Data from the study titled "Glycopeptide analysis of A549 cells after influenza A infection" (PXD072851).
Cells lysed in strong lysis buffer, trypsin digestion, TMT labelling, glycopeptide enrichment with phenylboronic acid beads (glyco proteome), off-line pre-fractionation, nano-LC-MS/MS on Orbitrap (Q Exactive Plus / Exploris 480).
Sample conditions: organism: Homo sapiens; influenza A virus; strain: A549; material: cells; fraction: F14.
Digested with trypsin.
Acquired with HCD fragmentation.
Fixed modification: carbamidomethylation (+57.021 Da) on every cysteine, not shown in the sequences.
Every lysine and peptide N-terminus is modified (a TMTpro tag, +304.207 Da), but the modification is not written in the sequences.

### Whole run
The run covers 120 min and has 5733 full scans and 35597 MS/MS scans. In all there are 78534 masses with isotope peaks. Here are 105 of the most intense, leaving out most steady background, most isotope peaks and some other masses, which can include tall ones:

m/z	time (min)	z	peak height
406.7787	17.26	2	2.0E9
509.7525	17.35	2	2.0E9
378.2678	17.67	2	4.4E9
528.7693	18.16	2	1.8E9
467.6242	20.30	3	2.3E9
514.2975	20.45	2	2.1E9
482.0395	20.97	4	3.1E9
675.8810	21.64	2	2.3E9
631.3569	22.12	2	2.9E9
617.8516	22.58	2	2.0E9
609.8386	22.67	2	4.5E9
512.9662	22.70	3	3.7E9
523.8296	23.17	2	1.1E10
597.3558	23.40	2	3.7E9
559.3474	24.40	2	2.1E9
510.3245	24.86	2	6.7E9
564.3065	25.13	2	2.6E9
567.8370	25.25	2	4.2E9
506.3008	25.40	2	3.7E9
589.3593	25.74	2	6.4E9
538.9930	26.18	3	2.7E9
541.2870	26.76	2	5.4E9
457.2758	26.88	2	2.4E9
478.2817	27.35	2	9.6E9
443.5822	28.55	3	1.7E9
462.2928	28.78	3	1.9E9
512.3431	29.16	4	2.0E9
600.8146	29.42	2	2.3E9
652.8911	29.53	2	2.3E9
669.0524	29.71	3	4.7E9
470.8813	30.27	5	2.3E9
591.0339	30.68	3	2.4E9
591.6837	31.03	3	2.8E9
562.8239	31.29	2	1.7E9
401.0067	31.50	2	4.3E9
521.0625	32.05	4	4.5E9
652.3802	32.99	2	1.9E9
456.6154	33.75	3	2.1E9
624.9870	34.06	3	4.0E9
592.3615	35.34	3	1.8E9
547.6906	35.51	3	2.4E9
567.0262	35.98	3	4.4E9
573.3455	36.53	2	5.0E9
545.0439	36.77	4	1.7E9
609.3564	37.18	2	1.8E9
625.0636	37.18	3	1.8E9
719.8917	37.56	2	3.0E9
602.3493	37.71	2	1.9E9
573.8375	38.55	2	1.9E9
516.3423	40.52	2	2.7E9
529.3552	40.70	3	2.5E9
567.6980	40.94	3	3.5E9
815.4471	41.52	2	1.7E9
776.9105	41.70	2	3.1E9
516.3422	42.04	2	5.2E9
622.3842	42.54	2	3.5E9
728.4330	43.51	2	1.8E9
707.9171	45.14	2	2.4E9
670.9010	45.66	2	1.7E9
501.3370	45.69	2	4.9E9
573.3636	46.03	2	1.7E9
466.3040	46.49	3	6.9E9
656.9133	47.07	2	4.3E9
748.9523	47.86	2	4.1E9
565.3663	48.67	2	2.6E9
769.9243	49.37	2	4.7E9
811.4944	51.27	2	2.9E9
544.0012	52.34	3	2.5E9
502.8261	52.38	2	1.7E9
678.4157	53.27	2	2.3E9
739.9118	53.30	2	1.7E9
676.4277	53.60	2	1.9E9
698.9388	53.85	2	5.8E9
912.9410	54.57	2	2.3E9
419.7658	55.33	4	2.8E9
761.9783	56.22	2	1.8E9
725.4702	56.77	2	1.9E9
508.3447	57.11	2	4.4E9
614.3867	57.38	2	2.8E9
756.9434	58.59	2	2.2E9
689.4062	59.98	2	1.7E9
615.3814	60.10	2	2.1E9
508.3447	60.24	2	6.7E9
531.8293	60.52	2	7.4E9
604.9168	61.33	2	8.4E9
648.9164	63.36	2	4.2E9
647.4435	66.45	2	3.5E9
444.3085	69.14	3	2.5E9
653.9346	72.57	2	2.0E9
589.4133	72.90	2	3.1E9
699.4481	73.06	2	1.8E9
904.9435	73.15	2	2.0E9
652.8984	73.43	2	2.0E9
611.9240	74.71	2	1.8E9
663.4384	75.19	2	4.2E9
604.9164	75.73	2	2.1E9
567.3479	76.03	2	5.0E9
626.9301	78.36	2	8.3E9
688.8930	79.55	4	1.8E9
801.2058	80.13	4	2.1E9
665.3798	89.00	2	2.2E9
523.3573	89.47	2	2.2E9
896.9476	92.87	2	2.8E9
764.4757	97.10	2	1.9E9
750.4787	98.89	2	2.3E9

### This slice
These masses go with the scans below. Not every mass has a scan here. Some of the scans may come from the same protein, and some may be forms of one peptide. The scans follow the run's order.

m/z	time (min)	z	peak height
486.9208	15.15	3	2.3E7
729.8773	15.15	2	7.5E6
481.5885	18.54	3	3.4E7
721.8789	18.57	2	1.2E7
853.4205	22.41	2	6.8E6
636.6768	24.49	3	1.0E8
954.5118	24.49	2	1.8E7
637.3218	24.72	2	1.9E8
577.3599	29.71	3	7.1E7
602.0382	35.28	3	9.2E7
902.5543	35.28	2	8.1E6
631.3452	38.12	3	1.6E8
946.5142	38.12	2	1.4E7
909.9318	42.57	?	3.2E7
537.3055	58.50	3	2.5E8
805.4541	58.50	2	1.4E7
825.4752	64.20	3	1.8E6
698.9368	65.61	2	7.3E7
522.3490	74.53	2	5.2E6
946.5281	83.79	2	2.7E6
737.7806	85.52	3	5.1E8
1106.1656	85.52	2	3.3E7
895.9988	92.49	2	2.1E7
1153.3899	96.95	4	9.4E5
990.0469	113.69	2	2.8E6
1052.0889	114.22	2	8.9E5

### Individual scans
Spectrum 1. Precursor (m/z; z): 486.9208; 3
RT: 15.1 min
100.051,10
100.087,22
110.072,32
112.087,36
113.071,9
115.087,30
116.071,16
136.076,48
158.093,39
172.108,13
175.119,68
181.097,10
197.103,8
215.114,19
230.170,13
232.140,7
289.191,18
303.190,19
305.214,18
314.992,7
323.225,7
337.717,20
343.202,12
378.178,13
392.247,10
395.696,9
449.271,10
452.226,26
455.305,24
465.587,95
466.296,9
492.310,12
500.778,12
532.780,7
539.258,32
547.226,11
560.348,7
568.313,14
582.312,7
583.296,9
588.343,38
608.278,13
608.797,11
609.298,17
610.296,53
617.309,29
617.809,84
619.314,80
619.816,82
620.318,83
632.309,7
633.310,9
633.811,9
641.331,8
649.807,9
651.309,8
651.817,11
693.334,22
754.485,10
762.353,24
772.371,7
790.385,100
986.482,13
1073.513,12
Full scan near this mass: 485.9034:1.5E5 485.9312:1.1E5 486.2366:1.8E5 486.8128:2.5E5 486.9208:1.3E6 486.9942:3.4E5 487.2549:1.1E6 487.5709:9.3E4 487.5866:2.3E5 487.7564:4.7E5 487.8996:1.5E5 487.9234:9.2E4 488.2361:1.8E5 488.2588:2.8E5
Assigned peaks: y1+ 175.119, y2+ 232.140, y4+ 452.226, y5+ 539.258, y6+ 610.296, b1+ 392.247, b2+ 449.271, b3++ 303.190, b8++ 532.780, y1-NH3+ 158.093, y2-NH3+ 215.114, y3-NH3+ 378.178, y7-CH4SO+ 693.334, y8-CH4SO+ 790.385, b3-NH3+ 588.343, b4-NH3++ 343.202, b10-H2O++ 633.811, precursor-CH4SO+++ 465.587, imm R-NH3 112.087, imm Y 136.076, whole tag 305.214
Putative peptide: SGRPM(+15.99)ASGYGR [very strong, 99%]
From: A-kinase anchor protein 8-like (AKAP8L, Q9ULX6)

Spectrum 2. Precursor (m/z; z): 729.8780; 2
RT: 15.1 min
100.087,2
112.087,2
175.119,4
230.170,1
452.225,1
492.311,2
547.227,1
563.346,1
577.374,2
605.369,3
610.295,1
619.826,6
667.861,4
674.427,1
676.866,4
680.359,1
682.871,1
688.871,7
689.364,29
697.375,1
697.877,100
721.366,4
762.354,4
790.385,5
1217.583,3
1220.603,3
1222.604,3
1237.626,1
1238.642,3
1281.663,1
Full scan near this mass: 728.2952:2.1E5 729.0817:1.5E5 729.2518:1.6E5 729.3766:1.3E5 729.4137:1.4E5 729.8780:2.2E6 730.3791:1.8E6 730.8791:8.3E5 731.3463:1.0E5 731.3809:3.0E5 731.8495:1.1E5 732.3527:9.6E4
Same neutral mass as scan 1, in a different charge state and at about the same time. Recurring here: scan 1's y1+, y4+ and y6+.
Assigned peaks: y1+ 175.119, y4+ 452.225, y6+ 610.295, b3+ 605.369, y8-CH4SO+ 790.385, a3+ 577.374, precursor-CH4SO++ 697.877, precursor-NH3++ 721.366, imm R-NH3 112.087
Putative peptide: SGRPM(+15.99)ASGYGR [strong, 90%]
From: A-kinase anchor protein 8-like (AKAP8L, Q9ULX6)

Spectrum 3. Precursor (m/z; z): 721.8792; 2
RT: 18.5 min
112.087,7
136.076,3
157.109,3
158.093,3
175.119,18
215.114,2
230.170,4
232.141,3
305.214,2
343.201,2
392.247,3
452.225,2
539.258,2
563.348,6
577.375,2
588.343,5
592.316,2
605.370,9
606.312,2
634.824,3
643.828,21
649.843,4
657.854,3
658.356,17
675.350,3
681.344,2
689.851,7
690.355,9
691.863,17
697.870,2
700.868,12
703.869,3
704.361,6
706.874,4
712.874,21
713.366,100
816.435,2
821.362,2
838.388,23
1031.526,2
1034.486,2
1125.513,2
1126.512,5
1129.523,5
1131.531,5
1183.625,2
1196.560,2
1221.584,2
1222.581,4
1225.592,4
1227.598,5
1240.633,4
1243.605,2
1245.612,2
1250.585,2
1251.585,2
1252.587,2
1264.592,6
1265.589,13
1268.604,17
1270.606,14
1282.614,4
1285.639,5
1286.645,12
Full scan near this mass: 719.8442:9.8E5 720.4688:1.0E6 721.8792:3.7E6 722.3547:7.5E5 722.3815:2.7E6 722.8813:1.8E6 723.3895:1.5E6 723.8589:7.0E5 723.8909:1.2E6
Relative to scan 1, the neutral mass is about 16.00 Da lighter. Shared peaks include that scan's b1+, y1+, y2+, y4+ and y5+.
Assigned peaks: y1+ 175.119, y2+ 232.141, y4+ 452.225, y5+ 539.258, y8+ 838.388, b1+ 392.247, b3+ 605.370, b9++ 606.312, b10++ 634.824, y1-H2O+ 157.109, y1-NH3+ 158.093, y2-NH3+ 215.114, y8-NH3+ 821.362, y10-NH3+ 1034.486, b3-NH3+ 588.343, b5-NH3+ 816.435, b8-NH3+ 1031.526, a3+ 577.375, precursor-H2O++ 712.874, precursor-NH3++ 713.366, imm R-NH3 112.087, imm Y 136.076, whole tag 305.214
Putative peptide: SGRPMASGYGR [very strong, 99%]
From: A-kinase anchor protein 8-like (AKAP8L, Q9ULX6)

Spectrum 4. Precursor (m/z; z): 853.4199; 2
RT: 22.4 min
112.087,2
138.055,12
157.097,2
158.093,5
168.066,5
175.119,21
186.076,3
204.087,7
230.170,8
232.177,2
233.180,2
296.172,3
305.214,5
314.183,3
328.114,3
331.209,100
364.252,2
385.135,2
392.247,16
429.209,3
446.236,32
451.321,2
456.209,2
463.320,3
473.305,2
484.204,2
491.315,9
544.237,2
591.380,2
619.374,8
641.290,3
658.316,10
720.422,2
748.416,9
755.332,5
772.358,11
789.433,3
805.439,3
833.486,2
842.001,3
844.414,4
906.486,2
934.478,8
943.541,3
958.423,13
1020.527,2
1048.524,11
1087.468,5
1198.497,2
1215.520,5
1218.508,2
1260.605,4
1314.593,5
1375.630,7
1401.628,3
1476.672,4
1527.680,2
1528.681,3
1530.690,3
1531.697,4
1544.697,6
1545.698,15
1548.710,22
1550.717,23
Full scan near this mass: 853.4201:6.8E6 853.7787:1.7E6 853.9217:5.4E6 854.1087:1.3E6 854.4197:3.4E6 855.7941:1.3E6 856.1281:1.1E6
Assigned peaks: y1+ 175.119, y3+ 331.209, y4+ 446.236, y6+ 658.316, y7+ 772.358, y9+ 958.423, y10+ 1087.468, y10++ 544.237, y11+ 1215.520, y12+ 1314.593, b1+ 392.247, b2+ 491.315, b3+ 619.374, b4+ 748.416, b5+ 805.439, b6+ 934.478, b7+ 1048.524, b9+ 1260.605, b10+ 1375.630, y1-NH3+ 158.093, y3-NH3+ 314.183, y4-NH3+ 429.209, y6-NH3+ 641.290, y7-NH3+ 755.332, y11-NH3+ 1198.497, b2-H2O+ 473.305, a1+ 364.252, a2+ 463.320, a3+ 591.380, a4+ 720.422, a6+ 906.486, a7+ 1020.527, precursor-H2O++ 844.414, int. GV 157.097, int. PDD 328.114, int. PDDG 385.135, int. PDDGV 484.204, imm R-NH3 112.087, whole tag 305.214
Putative peptide: SVQEGENPDDGVR [very strong, 99%]
From: RNA-binding protein 34 (RBM34, P42696)

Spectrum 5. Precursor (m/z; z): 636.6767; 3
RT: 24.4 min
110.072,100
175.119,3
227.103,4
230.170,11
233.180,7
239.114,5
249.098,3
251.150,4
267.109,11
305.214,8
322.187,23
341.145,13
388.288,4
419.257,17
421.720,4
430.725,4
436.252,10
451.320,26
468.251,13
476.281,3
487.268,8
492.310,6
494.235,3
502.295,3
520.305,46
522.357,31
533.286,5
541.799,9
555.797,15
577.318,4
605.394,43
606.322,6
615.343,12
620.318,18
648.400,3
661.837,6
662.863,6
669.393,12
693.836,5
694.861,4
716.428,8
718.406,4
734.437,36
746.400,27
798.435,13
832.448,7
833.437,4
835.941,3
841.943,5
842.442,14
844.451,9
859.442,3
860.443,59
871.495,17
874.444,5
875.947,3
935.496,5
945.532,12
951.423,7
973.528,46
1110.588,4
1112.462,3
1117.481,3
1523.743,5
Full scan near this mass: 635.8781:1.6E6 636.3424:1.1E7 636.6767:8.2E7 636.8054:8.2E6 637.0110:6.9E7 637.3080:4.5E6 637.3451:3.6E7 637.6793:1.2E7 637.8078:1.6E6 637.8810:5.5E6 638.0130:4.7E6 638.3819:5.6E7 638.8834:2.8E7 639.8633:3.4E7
Assigned peaks: y1+ 451.320, y2+ 522.357, y3+ 669.393, y4+ 798.435, y5+ 935.496, y5++ 468.251, y9++ 694.861, b1+ 419.257, b2+ 520.305, b4+ 746.400, b5+ 860.443, b6+ 973.528, b7+ 1110.588, b7++ 555.797, b8++ 620.318, b9++ 693.836, y3-CH4SO+ 605.394, y4-CH4SO+ 734.437, y5-CH4SO+ 871.495, y5-CH4SO++ 436.252, y9-CH4SO++ 662.863, b2-H2O+ 502.295, a2+ 492.310, a4+ 718.406, a5+ 832.448, a6+ 945.532, precursor-CH4SO+++ 615.343, int. PE 227.103, int. HE-CO 239.114, int. HE-H2O 249.098, int. LH 251.150, int. HE 267.109, int. PEN 341.145, int. ENLH 494.235, imm H 110.072, whole tag 305.214
Putative peptide: NTPENLHEM(+15.99)AK [very strong, 99%]
From: Endoribonuclease LACTB2 (LACTB2, Q53H82)

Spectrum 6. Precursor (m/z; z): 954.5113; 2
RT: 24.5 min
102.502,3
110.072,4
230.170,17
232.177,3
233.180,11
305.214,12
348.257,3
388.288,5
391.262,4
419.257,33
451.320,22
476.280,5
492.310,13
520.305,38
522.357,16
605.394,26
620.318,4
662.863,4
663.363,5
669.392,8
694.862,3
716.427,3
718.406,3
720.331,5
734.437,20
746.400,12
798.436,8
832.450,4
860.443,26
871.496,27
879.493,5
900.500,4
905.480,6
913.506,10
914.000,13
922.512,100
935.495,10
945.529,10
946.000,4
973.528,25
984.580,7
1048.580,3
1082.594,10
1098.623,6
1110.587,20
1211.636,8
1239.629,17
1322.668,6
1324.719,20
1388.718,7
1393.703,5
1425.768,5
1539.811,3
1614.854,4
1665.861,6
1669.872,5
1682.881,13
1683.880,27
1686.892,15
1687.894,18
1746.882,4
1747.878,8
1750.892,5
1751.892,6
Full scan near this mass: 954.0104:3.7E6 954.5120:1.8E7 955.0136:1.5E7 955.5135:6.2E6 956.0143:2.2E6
The same neutral mass as scan 5, at another charge and at about the same time. Recurring here: that scan's b7+, b8++, y1+, y2+, y3+, y4+, y5+ and y9++.
Assigned peaks: y1+ 451.320, y2+ 522.357, y3+ 669.392, y4+ 798.436, y5+ 935.495, y6+ 1048.580, y9+ 1388.718, y9++ 694.862, b1+ 419.257, b2+ 520.305, b4+ 746.400, b5+ 860.443, b6+ 973.528, b7+ 1110.587, b8+ 1239.629, b8++ 620.318, y3-CH4SO+ 605.394, y4-CH4SO+ 734.437, y5-CH4SO+ 871.496, y6-CH4SO+ 984.580, y7-CH4SO+ 1098.623, y9-CH4SO+ 1324.719, y9-CH4SO++ 662.863, y10-CH4SO+ 1425.768, b9-CH4SO+ 1322.668, b10-CH4SO+ 1393.703, a1+ 391.262, a2+ 492.310, a4+ 718.406, a5+ 832.450, a6+ 945.529, a7+ 1082.594, a8+ 1211.636, precursor-CH4SO++ 922.512, precursor-NH3++ 946.000, int. PENLHE 720.331, imm H 110.072, whole tag 305.214, y9-CH4SO++ 13C 663.363
Putative peptide: NTPENLHEM(+15.99)AK [very strong, 99%]
From: Endoribonuclease LACTB2 (LACTB2, Q53H82)

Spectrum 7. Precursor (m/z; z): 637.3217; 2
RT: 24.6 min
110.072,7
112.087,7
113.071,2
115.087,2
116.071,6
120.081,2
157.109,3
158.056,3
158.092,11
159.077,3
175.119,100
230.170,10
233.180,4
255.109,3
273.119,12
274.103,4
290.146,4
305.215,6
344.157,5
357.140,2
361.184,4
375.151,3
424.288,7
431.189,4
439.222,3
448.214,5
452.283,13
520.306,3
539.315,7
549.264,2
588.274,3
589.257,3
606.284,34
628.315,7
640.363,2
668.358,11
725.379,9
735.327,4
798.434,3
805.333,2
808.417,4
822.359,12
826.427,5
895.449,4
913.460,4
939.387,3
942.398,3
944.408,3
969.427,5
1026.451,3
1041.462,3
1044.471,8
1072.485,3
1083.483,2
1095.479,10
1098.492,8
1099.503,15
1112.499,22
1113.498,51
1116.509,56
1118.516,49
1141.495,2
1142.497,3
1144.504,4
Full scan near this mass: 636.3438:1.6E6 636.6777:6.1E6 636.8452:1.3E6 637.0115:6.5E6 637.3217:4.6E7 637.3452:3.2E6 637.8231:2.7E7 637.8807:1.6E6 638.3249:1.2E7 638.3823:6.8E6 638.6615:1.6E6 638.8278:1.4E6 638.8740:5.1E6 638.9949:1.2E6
Assigned peaks: y1+ 175.119, y2+ 290.146, y3+ 361.184, y4+ 448.214, y5+ 549.264, y6+ 606.284, y7+ 735.327, y8+ 822.359, b1+ 452.283, b2+ 539.315, b3+ 668.358, b4+ 725.379, b5+ 826.427, b6+ 913.460, y1-H2O+ 157.109, y1-NH3+ 158.092, y2-NH3+ 273.119, y3-NH3+ 344.157, y4-NH3+ 431.189, y6-H2O+ 588.274, y6-NH3+ 589.257, y8-NH3+ 805.333, b5-H2O+ 808.417, b6-H2O+ 895.449, a1+ 424.288, a3+ 640.363, a5+ 798.434, precursor-H2O++ 628.315, int. GT 159.077, int. SEG 274.103, int. SEGT 375.151, imm R-NH3 112.087, imm F 120.081, whole tag 305.215
Putative peptide: FSEGTSADR [very strong, 99%]
From: 26S proteasome regulatory subunit 10B (PSMC6, P62333)

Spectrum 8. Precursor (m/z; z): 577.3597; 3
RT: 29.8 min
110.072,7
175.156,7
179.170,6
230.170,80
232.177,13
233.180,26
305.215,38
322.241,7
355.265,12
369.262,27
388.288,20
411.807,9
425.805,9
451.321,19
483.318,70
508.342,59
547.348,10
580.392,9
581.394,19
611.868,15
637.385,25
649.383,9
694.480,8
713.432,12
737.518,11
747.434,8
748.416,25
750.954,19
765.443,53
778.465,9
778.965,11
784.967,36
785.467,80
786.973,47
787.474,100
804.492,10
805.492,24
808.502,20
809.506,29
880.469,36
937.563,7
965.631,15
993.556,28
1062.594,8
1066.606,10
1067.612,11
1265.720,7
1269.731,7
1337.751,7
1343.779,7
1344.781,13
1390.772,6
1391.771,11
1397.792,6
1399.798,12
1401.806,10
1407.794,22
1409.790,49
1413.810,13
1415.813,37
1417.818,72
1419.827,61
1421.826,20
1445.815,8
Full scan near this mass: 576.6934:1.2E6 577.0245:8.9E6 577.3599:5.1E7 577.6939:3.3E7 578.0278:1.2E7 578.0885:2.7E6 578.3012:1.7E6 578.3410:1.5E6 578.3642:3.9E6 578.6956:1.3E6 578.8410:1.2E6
Assigned peaks: y1+ 451.321, y2+ 508.342, y3+ 637.385, y4+ 765.443, y5+ 880.469, y6+ 993.556, b1+ 737.518, b1++ 369.262, b2++ 425.805, b3+ 965.631, b3++ 483.318, b4++ 547.348, b5++ 611.868, y4-H2O+ 747.434, y4-NH3+ 748.416, whole tag 305.215
Putative peptide: KIDQEGK [very strong, 99%]
From: Complex I assembly factor ACAD9, mitochondrial (ACAD9, Q9H845)

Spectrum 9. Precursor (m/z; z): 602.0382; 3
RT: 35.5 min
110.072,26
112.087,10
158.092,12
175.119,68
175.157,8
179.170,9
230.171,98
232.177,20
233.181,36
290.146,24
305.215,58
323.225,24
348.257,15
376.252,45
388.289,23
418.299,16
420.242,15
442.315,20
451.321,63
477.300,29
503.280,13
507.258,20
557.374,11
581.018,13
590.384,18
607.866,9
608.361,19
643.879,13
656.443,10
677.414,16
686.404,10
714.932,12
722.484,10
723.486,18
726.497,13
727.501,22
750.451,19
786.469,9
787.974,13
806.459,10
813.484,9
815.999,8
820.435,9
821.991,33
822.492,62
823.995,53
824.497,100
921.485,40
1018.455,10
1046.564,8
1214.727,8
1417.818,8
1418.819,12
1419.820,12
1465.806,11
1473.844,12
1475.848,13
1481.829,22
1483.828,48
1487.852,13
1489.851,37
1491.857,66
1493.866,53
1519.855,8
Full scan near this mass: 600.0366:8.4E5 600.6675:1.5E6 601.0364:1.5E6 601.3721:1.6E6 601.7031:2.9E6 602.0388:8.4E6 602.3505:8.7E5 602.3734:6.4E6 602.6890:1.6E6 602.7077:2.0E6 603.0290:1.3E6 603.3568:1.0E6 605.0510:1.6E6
Assigned peaks: y1+ 451.321, y2++ 442.315, y5+ 1214.727, y5++ 607.866, y7++ 714.932, b1+ 376.252, b2+ 477.300, b3+ 590.384, b4+ 677.414, b5+ 806.459, b6+ 921.485, a1+ 348.257, whole tag 305.215
Putative peptide: ATLSEDKK [very strong, 99%]
From: Complex I assembly factor ACAD9, mitochondrial (ACAD9, Q9H845)

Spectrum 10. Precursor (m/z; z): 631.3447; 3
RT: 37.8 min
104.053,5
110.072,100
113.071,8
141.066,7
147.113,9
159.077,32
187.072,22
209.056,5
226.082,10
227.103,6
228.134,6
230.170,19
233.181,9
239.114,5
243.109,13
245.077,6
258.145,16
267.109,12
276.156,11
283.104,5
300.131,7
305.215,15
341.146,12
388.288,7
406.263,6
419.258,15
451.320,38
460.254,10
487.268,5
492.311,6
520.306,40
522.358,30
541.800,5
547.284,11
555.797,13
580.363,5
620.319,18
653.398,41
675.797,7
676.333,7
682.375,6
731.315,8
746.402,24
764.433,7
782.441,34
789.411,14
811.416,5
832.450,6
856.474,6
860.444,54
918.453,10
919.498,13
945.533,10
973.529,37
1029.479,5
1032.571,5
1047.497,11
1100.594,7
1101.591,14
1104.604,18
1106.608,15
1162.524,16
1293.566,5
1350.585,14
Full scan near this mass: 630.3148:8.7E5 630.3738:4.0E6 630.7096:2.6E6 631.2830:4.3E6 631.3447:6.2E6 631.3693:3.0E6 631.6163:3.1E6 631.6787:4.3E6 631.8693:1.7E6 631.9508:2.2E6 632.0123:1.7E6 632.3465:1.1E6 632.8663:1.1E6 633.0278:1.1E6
Relative to scan 6, the neutral mass is about 16.00 Da lighter. Recurring here: scan 6's b1+, b2+, b4+, b5+, b6+, b8++, y1+ and y2+. Moved by the same mass: that scan's y3+ to 653.398, y4+ to 782.441, y5+ to 919.498.
Assigned peaks: y1+ 451.320, y2+ 522.358, y3+ 653.398, y4+ 782.441, y5+ 919.498, y5++ 460.254, b1+ 419.258, b2+ 520.306, b4+ 746.402, b5+ 860.444, b6+ 973.529, b7++ 555.797, b8++ 620.319, y4-H2O+ 764.433, b7-NH3++ 547.284, a2+ 492.311, a5+ 832.450, a6+ 945.533, int. PE 227.103, int. NL 228.134, int. HE-CO 239.114, int. HE 267.109, int. PEN 341.146, imm M 104.053, imm H 110.072, whole tag 305.215
Putative peptide: NTPENLHEMAK [very strong, 99%]
From: Endoribonuclease LACTB2 (LACTB2, Q53H82)

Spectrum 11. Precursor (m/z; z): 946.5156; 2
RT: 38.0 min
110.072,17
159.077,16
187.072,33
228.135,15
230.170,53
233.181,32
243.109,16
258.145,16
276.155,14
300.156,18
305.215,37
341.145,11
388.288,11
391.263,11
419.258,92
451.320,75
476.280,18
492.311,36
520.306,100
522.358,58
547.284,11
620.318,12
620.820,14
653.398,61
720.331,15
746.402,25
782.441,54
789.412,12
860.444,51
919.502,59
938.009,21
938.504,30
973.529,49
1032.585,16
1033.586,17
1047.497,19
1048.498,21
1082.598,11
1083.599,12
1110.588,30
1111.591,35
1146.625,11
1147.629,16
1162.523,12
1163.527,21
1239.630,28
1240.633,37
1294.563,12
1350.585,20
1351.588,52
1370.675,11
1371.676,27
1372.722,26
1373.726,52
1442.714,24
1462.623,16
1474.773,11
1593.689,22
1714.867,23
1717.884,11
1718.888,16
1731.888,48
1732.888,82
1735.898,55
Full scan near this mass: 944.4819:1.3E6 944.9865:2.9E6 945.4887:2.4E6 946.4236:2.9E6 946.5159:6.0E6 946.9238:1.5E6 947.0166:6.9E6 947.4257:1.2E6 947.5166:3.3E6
Same neutral mass as scan 10, in a different charge state and at about the same time. The peaks in common include that scan's b5+, b6+, b8++, y1+, y2+, y3+, y4+ and y5+.
Assigned peaks: y1+ 451.320, y2+ 522.358, y3+ 653.398, y4+ 782.441, y5+ 919.502, y6+ 1032.585, y7+ 1146.625, y9+ 1372.722, b1+ 419.258, b2+ 520.306, b4+ 746.402, b5+ 860.444, b6+ 973.529, b7+ 1110.588, b8+ 1239.630, b8++ 620.318, b9+ 1370.675, b7-NH3++ 547.284, a1+ 391.263, a2+ 492.311, a7+ 1082.598, precursor-NH3++ 938.009, int. NL 228.135, int. PEN 341.145, int. PENLHE 720.331, imm H 110.072, whole tag 305.215, b8++ 13C 620.820, precursor-NH3++ 13C 938.504, y6+ 13C 1033.586, a7+ 13C 1083.599, b7+ 13C 1111.591, b8+ 13C 1240.633
Putative peptide: NTPENLHEMAK [very strong, 99%]
From: Endoribonuclease LACTB2 (LACTB2, Q53H82)

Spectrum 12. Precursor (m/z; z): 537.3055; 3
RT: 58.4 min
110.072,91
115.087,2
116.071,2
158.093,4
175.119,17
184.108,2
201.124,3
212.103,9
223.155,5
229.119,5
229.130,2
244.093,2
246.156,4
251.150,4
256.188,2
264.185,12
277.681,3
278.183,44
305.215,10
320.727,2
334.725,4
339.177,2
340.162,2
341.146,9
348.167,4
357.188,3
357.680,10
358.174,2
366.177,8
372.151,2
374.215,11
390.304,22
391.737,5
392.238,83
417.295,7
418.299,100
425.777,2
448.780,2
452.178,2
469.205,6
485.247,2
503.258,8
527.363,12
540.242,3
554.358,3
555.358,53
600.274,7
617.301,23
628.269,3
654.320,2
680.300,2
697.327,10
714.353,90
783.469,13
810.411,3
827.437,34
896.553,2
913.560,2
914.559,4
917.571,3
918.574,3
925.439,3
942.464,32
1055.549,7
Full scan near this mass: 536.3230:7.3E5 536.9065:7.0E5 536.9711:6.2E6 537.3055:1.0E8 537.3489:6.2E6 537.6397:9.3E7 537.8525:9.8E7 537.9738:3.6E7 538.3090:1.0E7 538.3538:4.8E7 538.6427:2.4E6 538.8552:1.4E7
Assigned peaks: y1+ 175.119, y2+ 246.156, y3+ 374.215, y4+ 503.258, y5+ 617.301, y6+ 714.353, y6++ 357.680, y7+ 827.437, y8+ 942.464, y9+ 1055.549, b1+ 418.299, b2+ 555.358, b2++ 278.183, b3++ 334.725, b4+ 783.469, b4++ 392.238, b5+ 896.553, b5++ 448.780, y1-NH3+ 158.093, y2-NH3+ 229.130, y3-NH3+ 357.188, y4-H2O+ 485.247, y5-NH3+ 600.274, y6-NH3+ 697.327, y7-NH3+ 810.411, y8-NH3+ 925.439, a1+ 390.304, a2+ 527.363, int. PN-CO 184.108, int. ID-CO 201.124, int. PN 212.103, int. HI-CO 223.155, int. ID 229.119, int. NE 244.093, int. HI 251.150, int. PNE 341.146, int. HID 366.177, int. NEQ 372.151, int. PNEQ 469.205, int. PNEQA 540.242, imm H 110.072, whole tag 305.215
Putative peptide: IHIDLPNEQAR [very strong, 99%]
From: 26S proteasome regulatory subunit 10B (PSMC6, P62333)

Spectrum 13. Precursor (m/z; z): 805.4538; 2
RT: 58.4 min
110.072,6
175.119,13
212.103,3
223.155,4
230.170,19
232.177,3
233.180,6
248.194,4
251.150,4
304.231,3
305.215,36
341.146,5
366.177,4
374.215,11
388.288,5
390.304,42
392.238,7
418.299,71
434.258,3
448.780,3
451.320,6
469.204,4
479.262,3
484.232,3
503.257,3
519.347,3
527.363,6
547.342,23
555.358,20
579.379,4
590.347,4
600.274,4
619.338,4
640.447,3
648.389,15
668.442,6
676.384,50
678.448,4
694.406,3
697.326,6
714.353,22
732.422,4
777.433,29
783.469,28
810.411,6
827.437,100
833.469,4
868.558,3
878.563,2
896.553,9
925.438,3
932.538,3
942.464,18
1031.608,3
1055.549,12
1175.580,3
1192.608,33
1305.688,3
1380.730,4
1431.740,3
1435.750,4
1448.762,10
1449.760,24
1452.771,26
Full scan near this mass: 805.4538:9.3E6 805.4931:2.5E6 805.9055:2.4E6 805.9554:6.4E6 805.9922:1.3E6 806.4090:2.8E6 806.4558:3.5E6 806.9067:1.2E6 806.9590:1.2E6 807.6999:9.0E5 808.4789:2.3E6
The same neutral mass as scan 12, in a different charge state and at about the same time. The peaks in common include scan 12's b5++, y1+, y3+, y4+, y6+, y7+, y8+ and y9+.
Assigned peaks: y1+ 175.119, y3+ 374.215, y4+ 503.257, y6+ 714.353, y7+ 827.437, y8+ 942.464, y9+ 1055.549, y10+ 1192.608, b1+ 418.299, b2+ 555.358, b3+ 668.442, b4+ 783.469, b5+ 896.553, b5++ 448.780, y5-NH3+ 600.274, y6-NH3+ 697.326, y7-NH3+ 810.411, y8-NH3+ 925.438, y10-NH3+ 1175.580, a1+ 390.304, a2+ 527.363, a3+ 640.447, a5+ 868.558, int. PN 212.103, int. HI-CO 223.155, int. HI 251.150, int. PNE 341.146, int. HID 366.177, int. PNEQ 469.204, int. HIDL 479.262, imm H 110.072, whole tag 305.215
Putative peptide: IHIDLPNEQAR [very strong, 99%]
From: 26S proteasome regulatory subunit 10B (PSMC6, P62333)
Probably co-isolated: ENALTVVQK/2 at m/z 805.50, with y1+ 451.320, y2+ 579.379, b3+ 619.338, y3+ 678.448, b4+ 732.422, b5+ 833.469, y5+ 878.563, b6+ 932.538, b7+ 1031.608

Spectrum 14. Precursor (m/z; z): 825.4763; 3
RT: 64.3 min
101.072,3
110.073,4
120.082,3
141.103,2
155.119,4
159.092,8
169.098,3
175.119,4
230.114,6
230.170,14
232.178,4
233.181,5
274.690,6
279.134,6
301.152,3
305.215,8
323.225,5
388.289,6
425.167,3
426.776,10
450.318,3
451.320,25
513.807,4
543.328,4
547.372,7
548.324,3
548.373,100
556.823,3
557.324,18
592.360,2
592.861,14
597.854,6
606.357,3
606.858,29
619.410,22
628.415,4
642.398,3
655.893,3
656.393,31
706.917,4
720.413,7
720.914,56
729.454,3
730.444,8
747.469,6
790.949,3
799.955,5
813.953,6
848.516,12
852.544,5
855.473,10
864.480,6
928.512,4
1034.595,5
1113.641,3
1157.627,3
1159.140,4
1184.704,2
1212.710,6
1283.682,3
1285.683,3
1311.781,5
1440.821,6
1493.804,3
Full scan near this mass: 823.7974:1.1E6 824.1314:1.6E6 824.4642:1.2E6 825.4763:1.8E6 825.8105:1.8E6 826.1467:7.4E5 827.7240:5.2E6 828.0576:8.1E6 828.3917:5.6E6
Assigned peaks: y1+ 451.320, y2+ 548.373, y2++ 274.690, y3+ 619.410, y4+ 747.469, y5+ 848.516, y6+ 1034.595, b2+ 852.544, b2++ 426.776, b4++ 513.807, b5+ 1113.641, b5++ 557.324, b6+ 1212.710, b6++ 606.858, b7+ 1311.781, b7++ 656.393, b8+ 1440.821, b8++ 720.914, b9++ 813.953, b10++ 864.480, b11++ 928.512, y4-H2O+ 729.454, y4-NH3+ 730.444, b5-H2O++ 548.324, b6-H2O++ 597.854, b10-H2O++ 855.473, int. AP-CO 141.103, int. AP 169.098, int. TQ 230.114, int. TQA 301.152, imm Q 101.072, imm W 159.092, whole tag 305.215
Putative peptide: KDSSSVVEWTQAPK [very strong, 99%]
From: TBC1 domain family member 15 (TBC1D15, Q8TC07)

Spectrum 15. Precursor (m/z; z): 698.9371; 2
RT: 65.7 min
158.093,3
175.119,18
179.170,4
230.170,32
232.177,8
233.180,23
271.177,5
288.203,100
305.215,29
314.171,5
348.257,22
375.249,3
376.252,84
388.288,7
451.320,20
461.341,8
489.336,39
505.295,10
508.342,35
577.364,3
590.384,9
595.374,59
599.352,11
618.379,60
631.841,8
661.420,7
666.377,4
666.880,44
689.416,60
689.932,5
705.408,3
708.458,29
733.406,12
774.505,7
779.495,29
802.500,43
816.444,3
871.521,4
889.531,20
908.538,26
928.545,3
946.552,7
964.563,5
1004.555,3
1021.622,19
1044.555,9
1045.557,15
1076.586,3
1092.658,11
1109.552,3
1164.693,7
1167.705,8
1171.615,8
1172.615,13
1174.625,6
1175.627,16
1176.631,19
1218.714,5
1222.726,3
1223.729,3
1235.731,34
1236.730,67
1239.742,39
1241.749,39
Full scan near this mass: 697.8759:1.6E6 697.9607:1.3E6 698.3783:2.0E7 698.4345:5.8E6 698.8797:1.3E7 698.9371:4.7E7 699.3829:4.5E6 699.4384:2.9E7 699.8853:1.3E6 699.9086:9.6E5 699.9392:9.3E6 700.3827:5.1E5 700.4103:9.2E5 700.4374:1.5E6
Assigned peaks: y1+ 451.320, y2+ 508.342, y3+ 595.374, y4+ 708.458, y5+ 779.495, y6+ 908.538, y7+ 1021.622, b1+ 376.252, b2+ 489.336, b3+ 618.379, b4+ 689.416, b5+ 802.500, b6+ 889.531, b7+ 946.552, y3-H2O+ 577.364, b6-H2O+ 871.521, b7-H2O+ 928.545, a1+ 348.257, a2+ 461.341, a3+ 590.384, a4+ 661.420, a5+ 774.505, precursor-H2O++ 689.932, int. IEA 314.171, whole tag 305.215
Putative peptide: AIEALSGK [very strong, 99%]
From: Insulin-like growth factor 2 mRNA-binding protein 3 (IGF2BP3, O00425)

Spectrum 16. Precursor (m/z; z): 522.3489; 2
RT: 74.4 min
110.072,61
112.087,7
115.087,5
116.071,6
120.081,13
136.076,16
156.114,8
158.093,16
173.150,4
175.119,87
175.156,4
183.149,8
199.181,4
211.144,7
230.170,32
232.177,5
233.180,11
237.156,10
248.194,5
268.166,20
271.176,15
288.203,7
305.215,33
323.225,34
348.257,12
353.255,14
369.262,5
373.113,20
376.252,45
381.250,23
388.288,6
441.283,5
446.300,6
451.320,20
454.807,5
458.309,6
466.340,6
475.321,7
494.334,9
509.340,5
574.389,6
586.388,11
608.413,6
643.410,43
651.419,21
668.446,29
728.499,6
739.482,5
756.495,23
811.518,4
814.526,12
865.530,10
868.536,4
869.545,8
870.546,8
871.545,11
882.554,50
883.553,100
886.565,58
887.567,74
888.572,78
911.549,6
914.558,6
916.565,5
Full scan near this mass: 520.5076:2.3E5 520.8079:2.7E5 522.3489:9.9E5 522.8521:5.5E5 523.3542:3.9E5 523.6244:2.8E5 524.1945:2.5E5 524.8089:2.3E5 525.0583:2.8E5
Assigned peaks: y1+ 175.119, y2+ 288.203, y4+ 458.309, y6+ 668.446, b1+ 376.252, b3+ 586.388, b4+ 643.410, b5+ 756.495, y1-NH3+ 158.093, y2-NH3+ 271.176, y4-NH3+ 441.283, y6-NH3+ 651.419, a1+ 348.257, a5+ 728.499, int. PLG 268.166, int. PLGL 381.250, int. PLGLL 494.334, imm R-NH3 112.087, whole tag 305.215
Putative peptide: APLGLLR [strong, 95%]
From: Cytochrome P450 2U1 (CYP2U1, Q7Z449)

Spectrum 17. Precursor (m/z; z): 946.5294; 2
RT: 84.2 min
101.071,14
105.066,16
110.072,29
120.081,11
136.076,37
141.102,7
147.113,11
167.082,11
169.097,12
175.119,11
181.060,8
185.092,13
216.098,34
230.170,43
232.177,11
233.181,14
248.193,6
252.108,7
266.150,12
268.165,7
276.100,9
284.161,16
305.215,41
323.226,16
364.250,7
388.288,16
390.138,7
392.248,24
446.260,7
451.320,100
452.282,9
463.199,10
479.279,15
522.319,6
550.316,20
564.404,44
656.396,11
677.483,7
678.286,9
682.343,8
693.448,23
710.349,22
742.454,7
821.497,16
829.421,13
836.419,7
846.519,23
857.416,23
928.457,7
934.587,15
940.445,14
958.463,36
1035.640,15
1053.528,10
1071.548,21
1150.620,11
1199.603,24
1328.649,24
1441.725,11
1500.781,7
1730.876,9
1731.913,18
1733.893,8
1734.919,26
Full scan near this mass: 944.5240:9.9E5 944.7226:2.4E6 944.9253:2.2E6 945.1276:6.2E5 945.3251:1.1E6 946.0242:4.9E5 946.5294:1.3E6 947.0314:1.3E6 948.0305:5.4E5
Assigned peaks: y1+ 451.320, y2+ 564.404, y3+ 693.448, y5+ 934.587, y6+ 1035.640, b1+ 392.248, b2+ 479.279, b3+ 550.316, b4+ 710.349, b5+ 857.416, b6+ 958.463, b7+ 1071.548, b8+ 1199.603, b9+ 1328.649, b10+ 1441.725, b6-H2O+ 940.445, b7-H2O+ 1053.528, a1+ 364.250, a3+ 522.319, a5+ 829.421, imm Q 101.071, imm F 120.081, whole tag 305.215
Putative peptide: SSACFTLQELK [very strong, 99%]
From: Ran GTPase-activating protein 1 (RANGAP1, P46060)

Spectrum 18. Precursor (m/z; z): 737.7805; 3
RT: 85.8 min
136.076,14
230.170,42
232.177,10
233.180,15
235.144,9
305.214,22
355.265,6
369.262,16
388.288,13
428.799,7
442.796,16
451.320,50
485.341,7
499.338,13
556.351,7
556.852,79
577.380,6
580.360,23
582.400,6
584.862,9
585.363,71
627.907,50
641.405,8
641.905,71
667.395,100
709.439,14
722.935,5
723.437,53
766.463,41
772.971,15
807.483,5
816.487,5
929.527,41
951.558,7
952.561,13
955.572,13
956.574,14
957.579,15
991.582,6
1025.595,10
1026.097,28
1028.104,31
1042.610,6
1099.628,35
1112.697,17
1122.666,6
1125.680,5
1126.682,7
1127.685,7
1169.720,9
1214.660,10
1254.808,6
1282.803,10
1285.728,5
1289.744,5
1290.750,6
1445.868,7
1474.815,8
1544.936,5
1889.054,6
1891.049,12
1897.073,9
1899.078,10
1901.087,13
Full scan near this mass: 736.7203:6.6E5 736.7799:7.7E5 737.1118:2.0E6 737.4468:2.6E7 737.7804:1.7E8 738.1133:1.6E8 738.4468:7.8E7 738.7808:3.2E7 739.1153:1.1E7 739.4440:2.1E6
Assigned peaks: y1+ 451.320, y2+ 580.360, y3+ 667.395, y4+ 766.463, y5+ 929.527, y6+ 1042.610, y7+ 1099.628, y8+ 1214.660, y10+ 1474.815, b1++ 369.262, b2++ 442.796, b3++ 499.338, b4+ 1112.697, b4++ 556.852, b5+ 1169.720, b5++ 585.363, b6+ 1282.803, b6++ 641.905, b7+ 1445.868, b7++ 723.437, b8+ 1544.936, b8++ 772.971, b9++ 816.487, b9-H2O++ 807.483, a6+ 1254.808, imm Y 136.076, whole tag 305.214
Putative peptide: KFLDGIYVSEK [very strong, 99%]
From: Large ribosomal subunit protein uL6 (RPL9, P32969)

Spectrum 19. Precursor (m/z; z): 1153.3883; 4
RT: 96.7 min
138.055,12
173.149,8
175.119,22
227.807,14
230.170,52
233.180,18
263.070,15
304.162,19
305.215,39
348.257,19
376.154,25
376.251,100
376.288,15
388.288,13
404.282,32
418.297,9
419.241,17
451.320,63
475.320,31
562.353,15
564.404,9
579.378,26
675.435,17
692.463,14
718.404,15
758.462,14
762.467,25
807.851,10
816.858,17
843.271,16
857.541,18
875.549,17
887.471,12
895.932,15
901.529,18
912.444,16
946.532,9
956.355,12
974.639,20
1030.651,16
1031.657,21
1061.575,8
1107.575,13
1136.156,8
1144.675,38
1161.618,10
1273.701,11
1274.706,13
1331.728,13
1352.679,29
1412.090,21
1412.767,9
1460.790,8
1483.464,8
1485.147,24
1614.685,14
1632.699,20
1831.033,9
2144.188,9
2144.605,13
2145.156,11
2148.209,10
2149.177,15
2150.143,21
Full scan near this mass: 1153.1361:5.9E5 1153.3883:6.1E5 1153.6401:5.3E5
Assigned peaks: no assignments
Putative peptide: none found

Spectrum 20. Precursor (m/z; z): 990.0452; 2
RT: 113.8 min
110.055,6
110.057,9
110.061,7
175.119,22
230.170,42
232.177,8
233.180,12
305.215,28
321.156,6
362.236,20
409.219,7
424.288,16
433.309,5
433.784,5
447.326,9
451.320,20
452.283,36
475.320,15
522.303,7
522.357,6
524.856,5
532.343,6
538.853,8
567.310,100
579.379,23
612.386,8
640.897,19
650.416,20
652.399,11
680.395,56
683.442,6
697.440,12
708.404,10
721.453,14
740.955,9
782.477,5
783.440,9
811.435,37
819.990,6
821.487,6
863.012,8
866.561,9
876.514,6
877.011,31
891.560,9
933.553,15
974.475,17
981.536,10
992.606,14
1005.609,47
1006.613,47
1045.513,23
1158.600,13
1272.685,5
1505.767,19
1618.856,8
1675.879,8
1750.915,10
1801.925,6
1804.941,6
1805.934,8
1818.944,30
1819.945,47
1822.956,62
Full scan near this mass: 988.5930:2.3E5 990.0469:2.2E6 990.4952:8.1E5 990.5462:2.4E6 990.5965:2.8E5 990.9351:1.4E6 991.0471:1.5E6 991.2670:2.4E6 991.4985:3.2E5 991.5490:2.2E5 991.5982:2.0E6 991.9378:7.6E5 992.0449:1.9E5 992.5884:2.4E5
Assigned peaks: no assignments
Putative peptide: no peptide assigned

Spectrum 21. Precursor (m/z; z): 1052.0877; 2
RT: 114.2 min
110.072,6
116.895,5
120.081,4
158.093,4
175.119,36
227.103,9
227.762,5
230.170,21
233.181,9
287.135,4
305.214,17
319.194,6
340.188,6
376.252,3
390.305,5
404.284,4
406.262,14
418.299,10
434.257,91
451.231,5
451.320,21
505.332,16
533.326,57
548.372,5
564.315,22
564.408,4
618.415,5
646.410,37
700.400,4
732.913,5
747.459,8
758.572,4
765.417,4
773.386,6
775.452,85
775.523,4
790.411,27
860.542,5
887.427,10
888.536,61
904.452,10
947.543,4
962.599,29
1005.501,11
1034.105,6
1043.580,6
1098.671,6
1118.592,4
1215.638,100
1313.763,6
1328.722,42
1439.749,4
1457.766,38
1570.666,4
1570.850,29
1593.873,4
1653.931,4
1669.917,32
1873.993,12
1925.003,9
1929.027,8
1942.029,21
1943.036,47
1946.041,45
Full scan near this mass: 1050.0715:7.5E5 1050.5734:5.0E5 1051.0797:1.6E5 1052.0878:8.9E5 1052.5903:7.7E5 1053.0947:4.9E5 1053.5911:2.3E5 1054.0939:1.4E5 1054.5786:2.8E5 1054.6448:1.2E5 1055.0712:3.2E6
Assigned peaks: y1+ 175.119, y3+ 451.231, y4+ 564.315, y6+ 790.411, y7+ 904.452, y8+ 1005.501, y9+ 1118.592, y10+ 1215.638, y11+ 1328.722, y12+ 1457.766, y13+ 1570.850, y14+ 1669.917, b1+ 434.257, b2+ 533.326, b3+ 646.410, b4+ 775.452, b5+ 888.536, b7+ 1098.671, b9+ 1313.763, y1-NH3+ 158.093, y2-NH3+ 287.135, y6-NH3+ 773.386, y7-NH3+ 887.427, y12-H2O+ 1439.749, a1+ 406.262, a2+ 505.332, a3+ 618.415, a4+ 747.459, a5+ 860.542, precursor-NH3++ 1043.580, int. PE 227.103, int. ELP 340.188, imm F 120.081, whole tag 305.214
Putative peptide: EVIELPLTNPELFQ(+0.98)R [very strong, 99%]
From: 26S proteasome regulatory subunit 10B (PSMC6, P62333)

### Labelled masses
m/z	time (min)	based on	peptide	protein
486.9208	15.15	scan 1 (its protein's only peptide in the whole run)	SGRPM(+15.99)ASGYGR	AKAP8L (rests on one peptide)
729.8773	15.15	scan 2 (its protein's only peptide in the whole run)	SGRPM(+15.99)ASGYGR	AKAP8L (rests on one peptide)
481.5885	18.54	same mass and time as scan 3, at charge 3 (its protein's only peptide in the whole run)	SGRPMASGYGR	AKAP8L (rests on one peptide)
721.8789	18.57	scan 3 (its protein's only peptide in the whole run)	SGRPMASGYGR	AKAP8L (rests on one peptide)
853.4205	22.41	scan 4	SVQEGENPDDGVR	RBM34
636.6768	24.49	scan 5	NTPENLHEM(+15.99)AK	LACTB2
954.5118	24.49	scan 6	NTPENLHEM(+15.99)AK	LACTB2
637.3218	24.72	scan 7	FSEGTSADR	PSMC6
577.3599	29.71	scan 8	KIDQEGK	ACAD9
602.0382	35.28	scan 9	ATLSEDKK	ACAD9
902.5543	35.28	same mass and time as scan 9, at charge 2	ATLSEDKK	ACAD9
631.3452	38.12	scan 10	NTPENLHEMAK	LACTB2
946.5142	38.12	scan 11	NTPENLHEMAK	LACTB2
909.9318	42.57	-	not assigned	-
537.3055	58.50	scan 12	IHIDLPNEQAR	PSMC6
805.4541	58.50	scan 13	IHIDLPNEQAR	PSMC6
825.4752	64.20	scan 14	KDSSSVVEWTQAPK	TBC1D15
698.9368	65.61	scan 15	AIEALSGK	IGF2BP3
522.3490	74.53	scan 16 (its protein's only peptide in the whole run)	APLGLLR	CYP2U1 (rests on one peptide)
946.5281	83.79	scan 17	SSACFTLQELK	RANGAP1
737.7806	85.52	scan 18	KFLDGIYVSEK	RPL9
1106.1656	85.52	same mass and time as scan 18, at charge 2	KFLDGIYVSEK	RPL9
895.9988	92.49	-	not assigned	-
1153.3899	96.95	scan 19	not assigned	-
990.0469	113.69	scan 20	not assigned	-
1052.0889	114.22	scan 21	EVIELPLTNPELFQ(+0.98)R	PSMC6

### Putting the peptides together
- Scans 7, 12, 13 and 21: 3 peptides of 26S proteasome regulatory subunit 10B (PSMC6, P62333). These scans cover residues 147-161, 243-251 and 299-309 of its 389 residues.
- Scans 8 and 9: 2 peptides of Complex I assembly factor ACAD9, mitochondrial (ACAD9, Q9H845). These scans cover residues 86-92 and 196-203 of its 621 residues.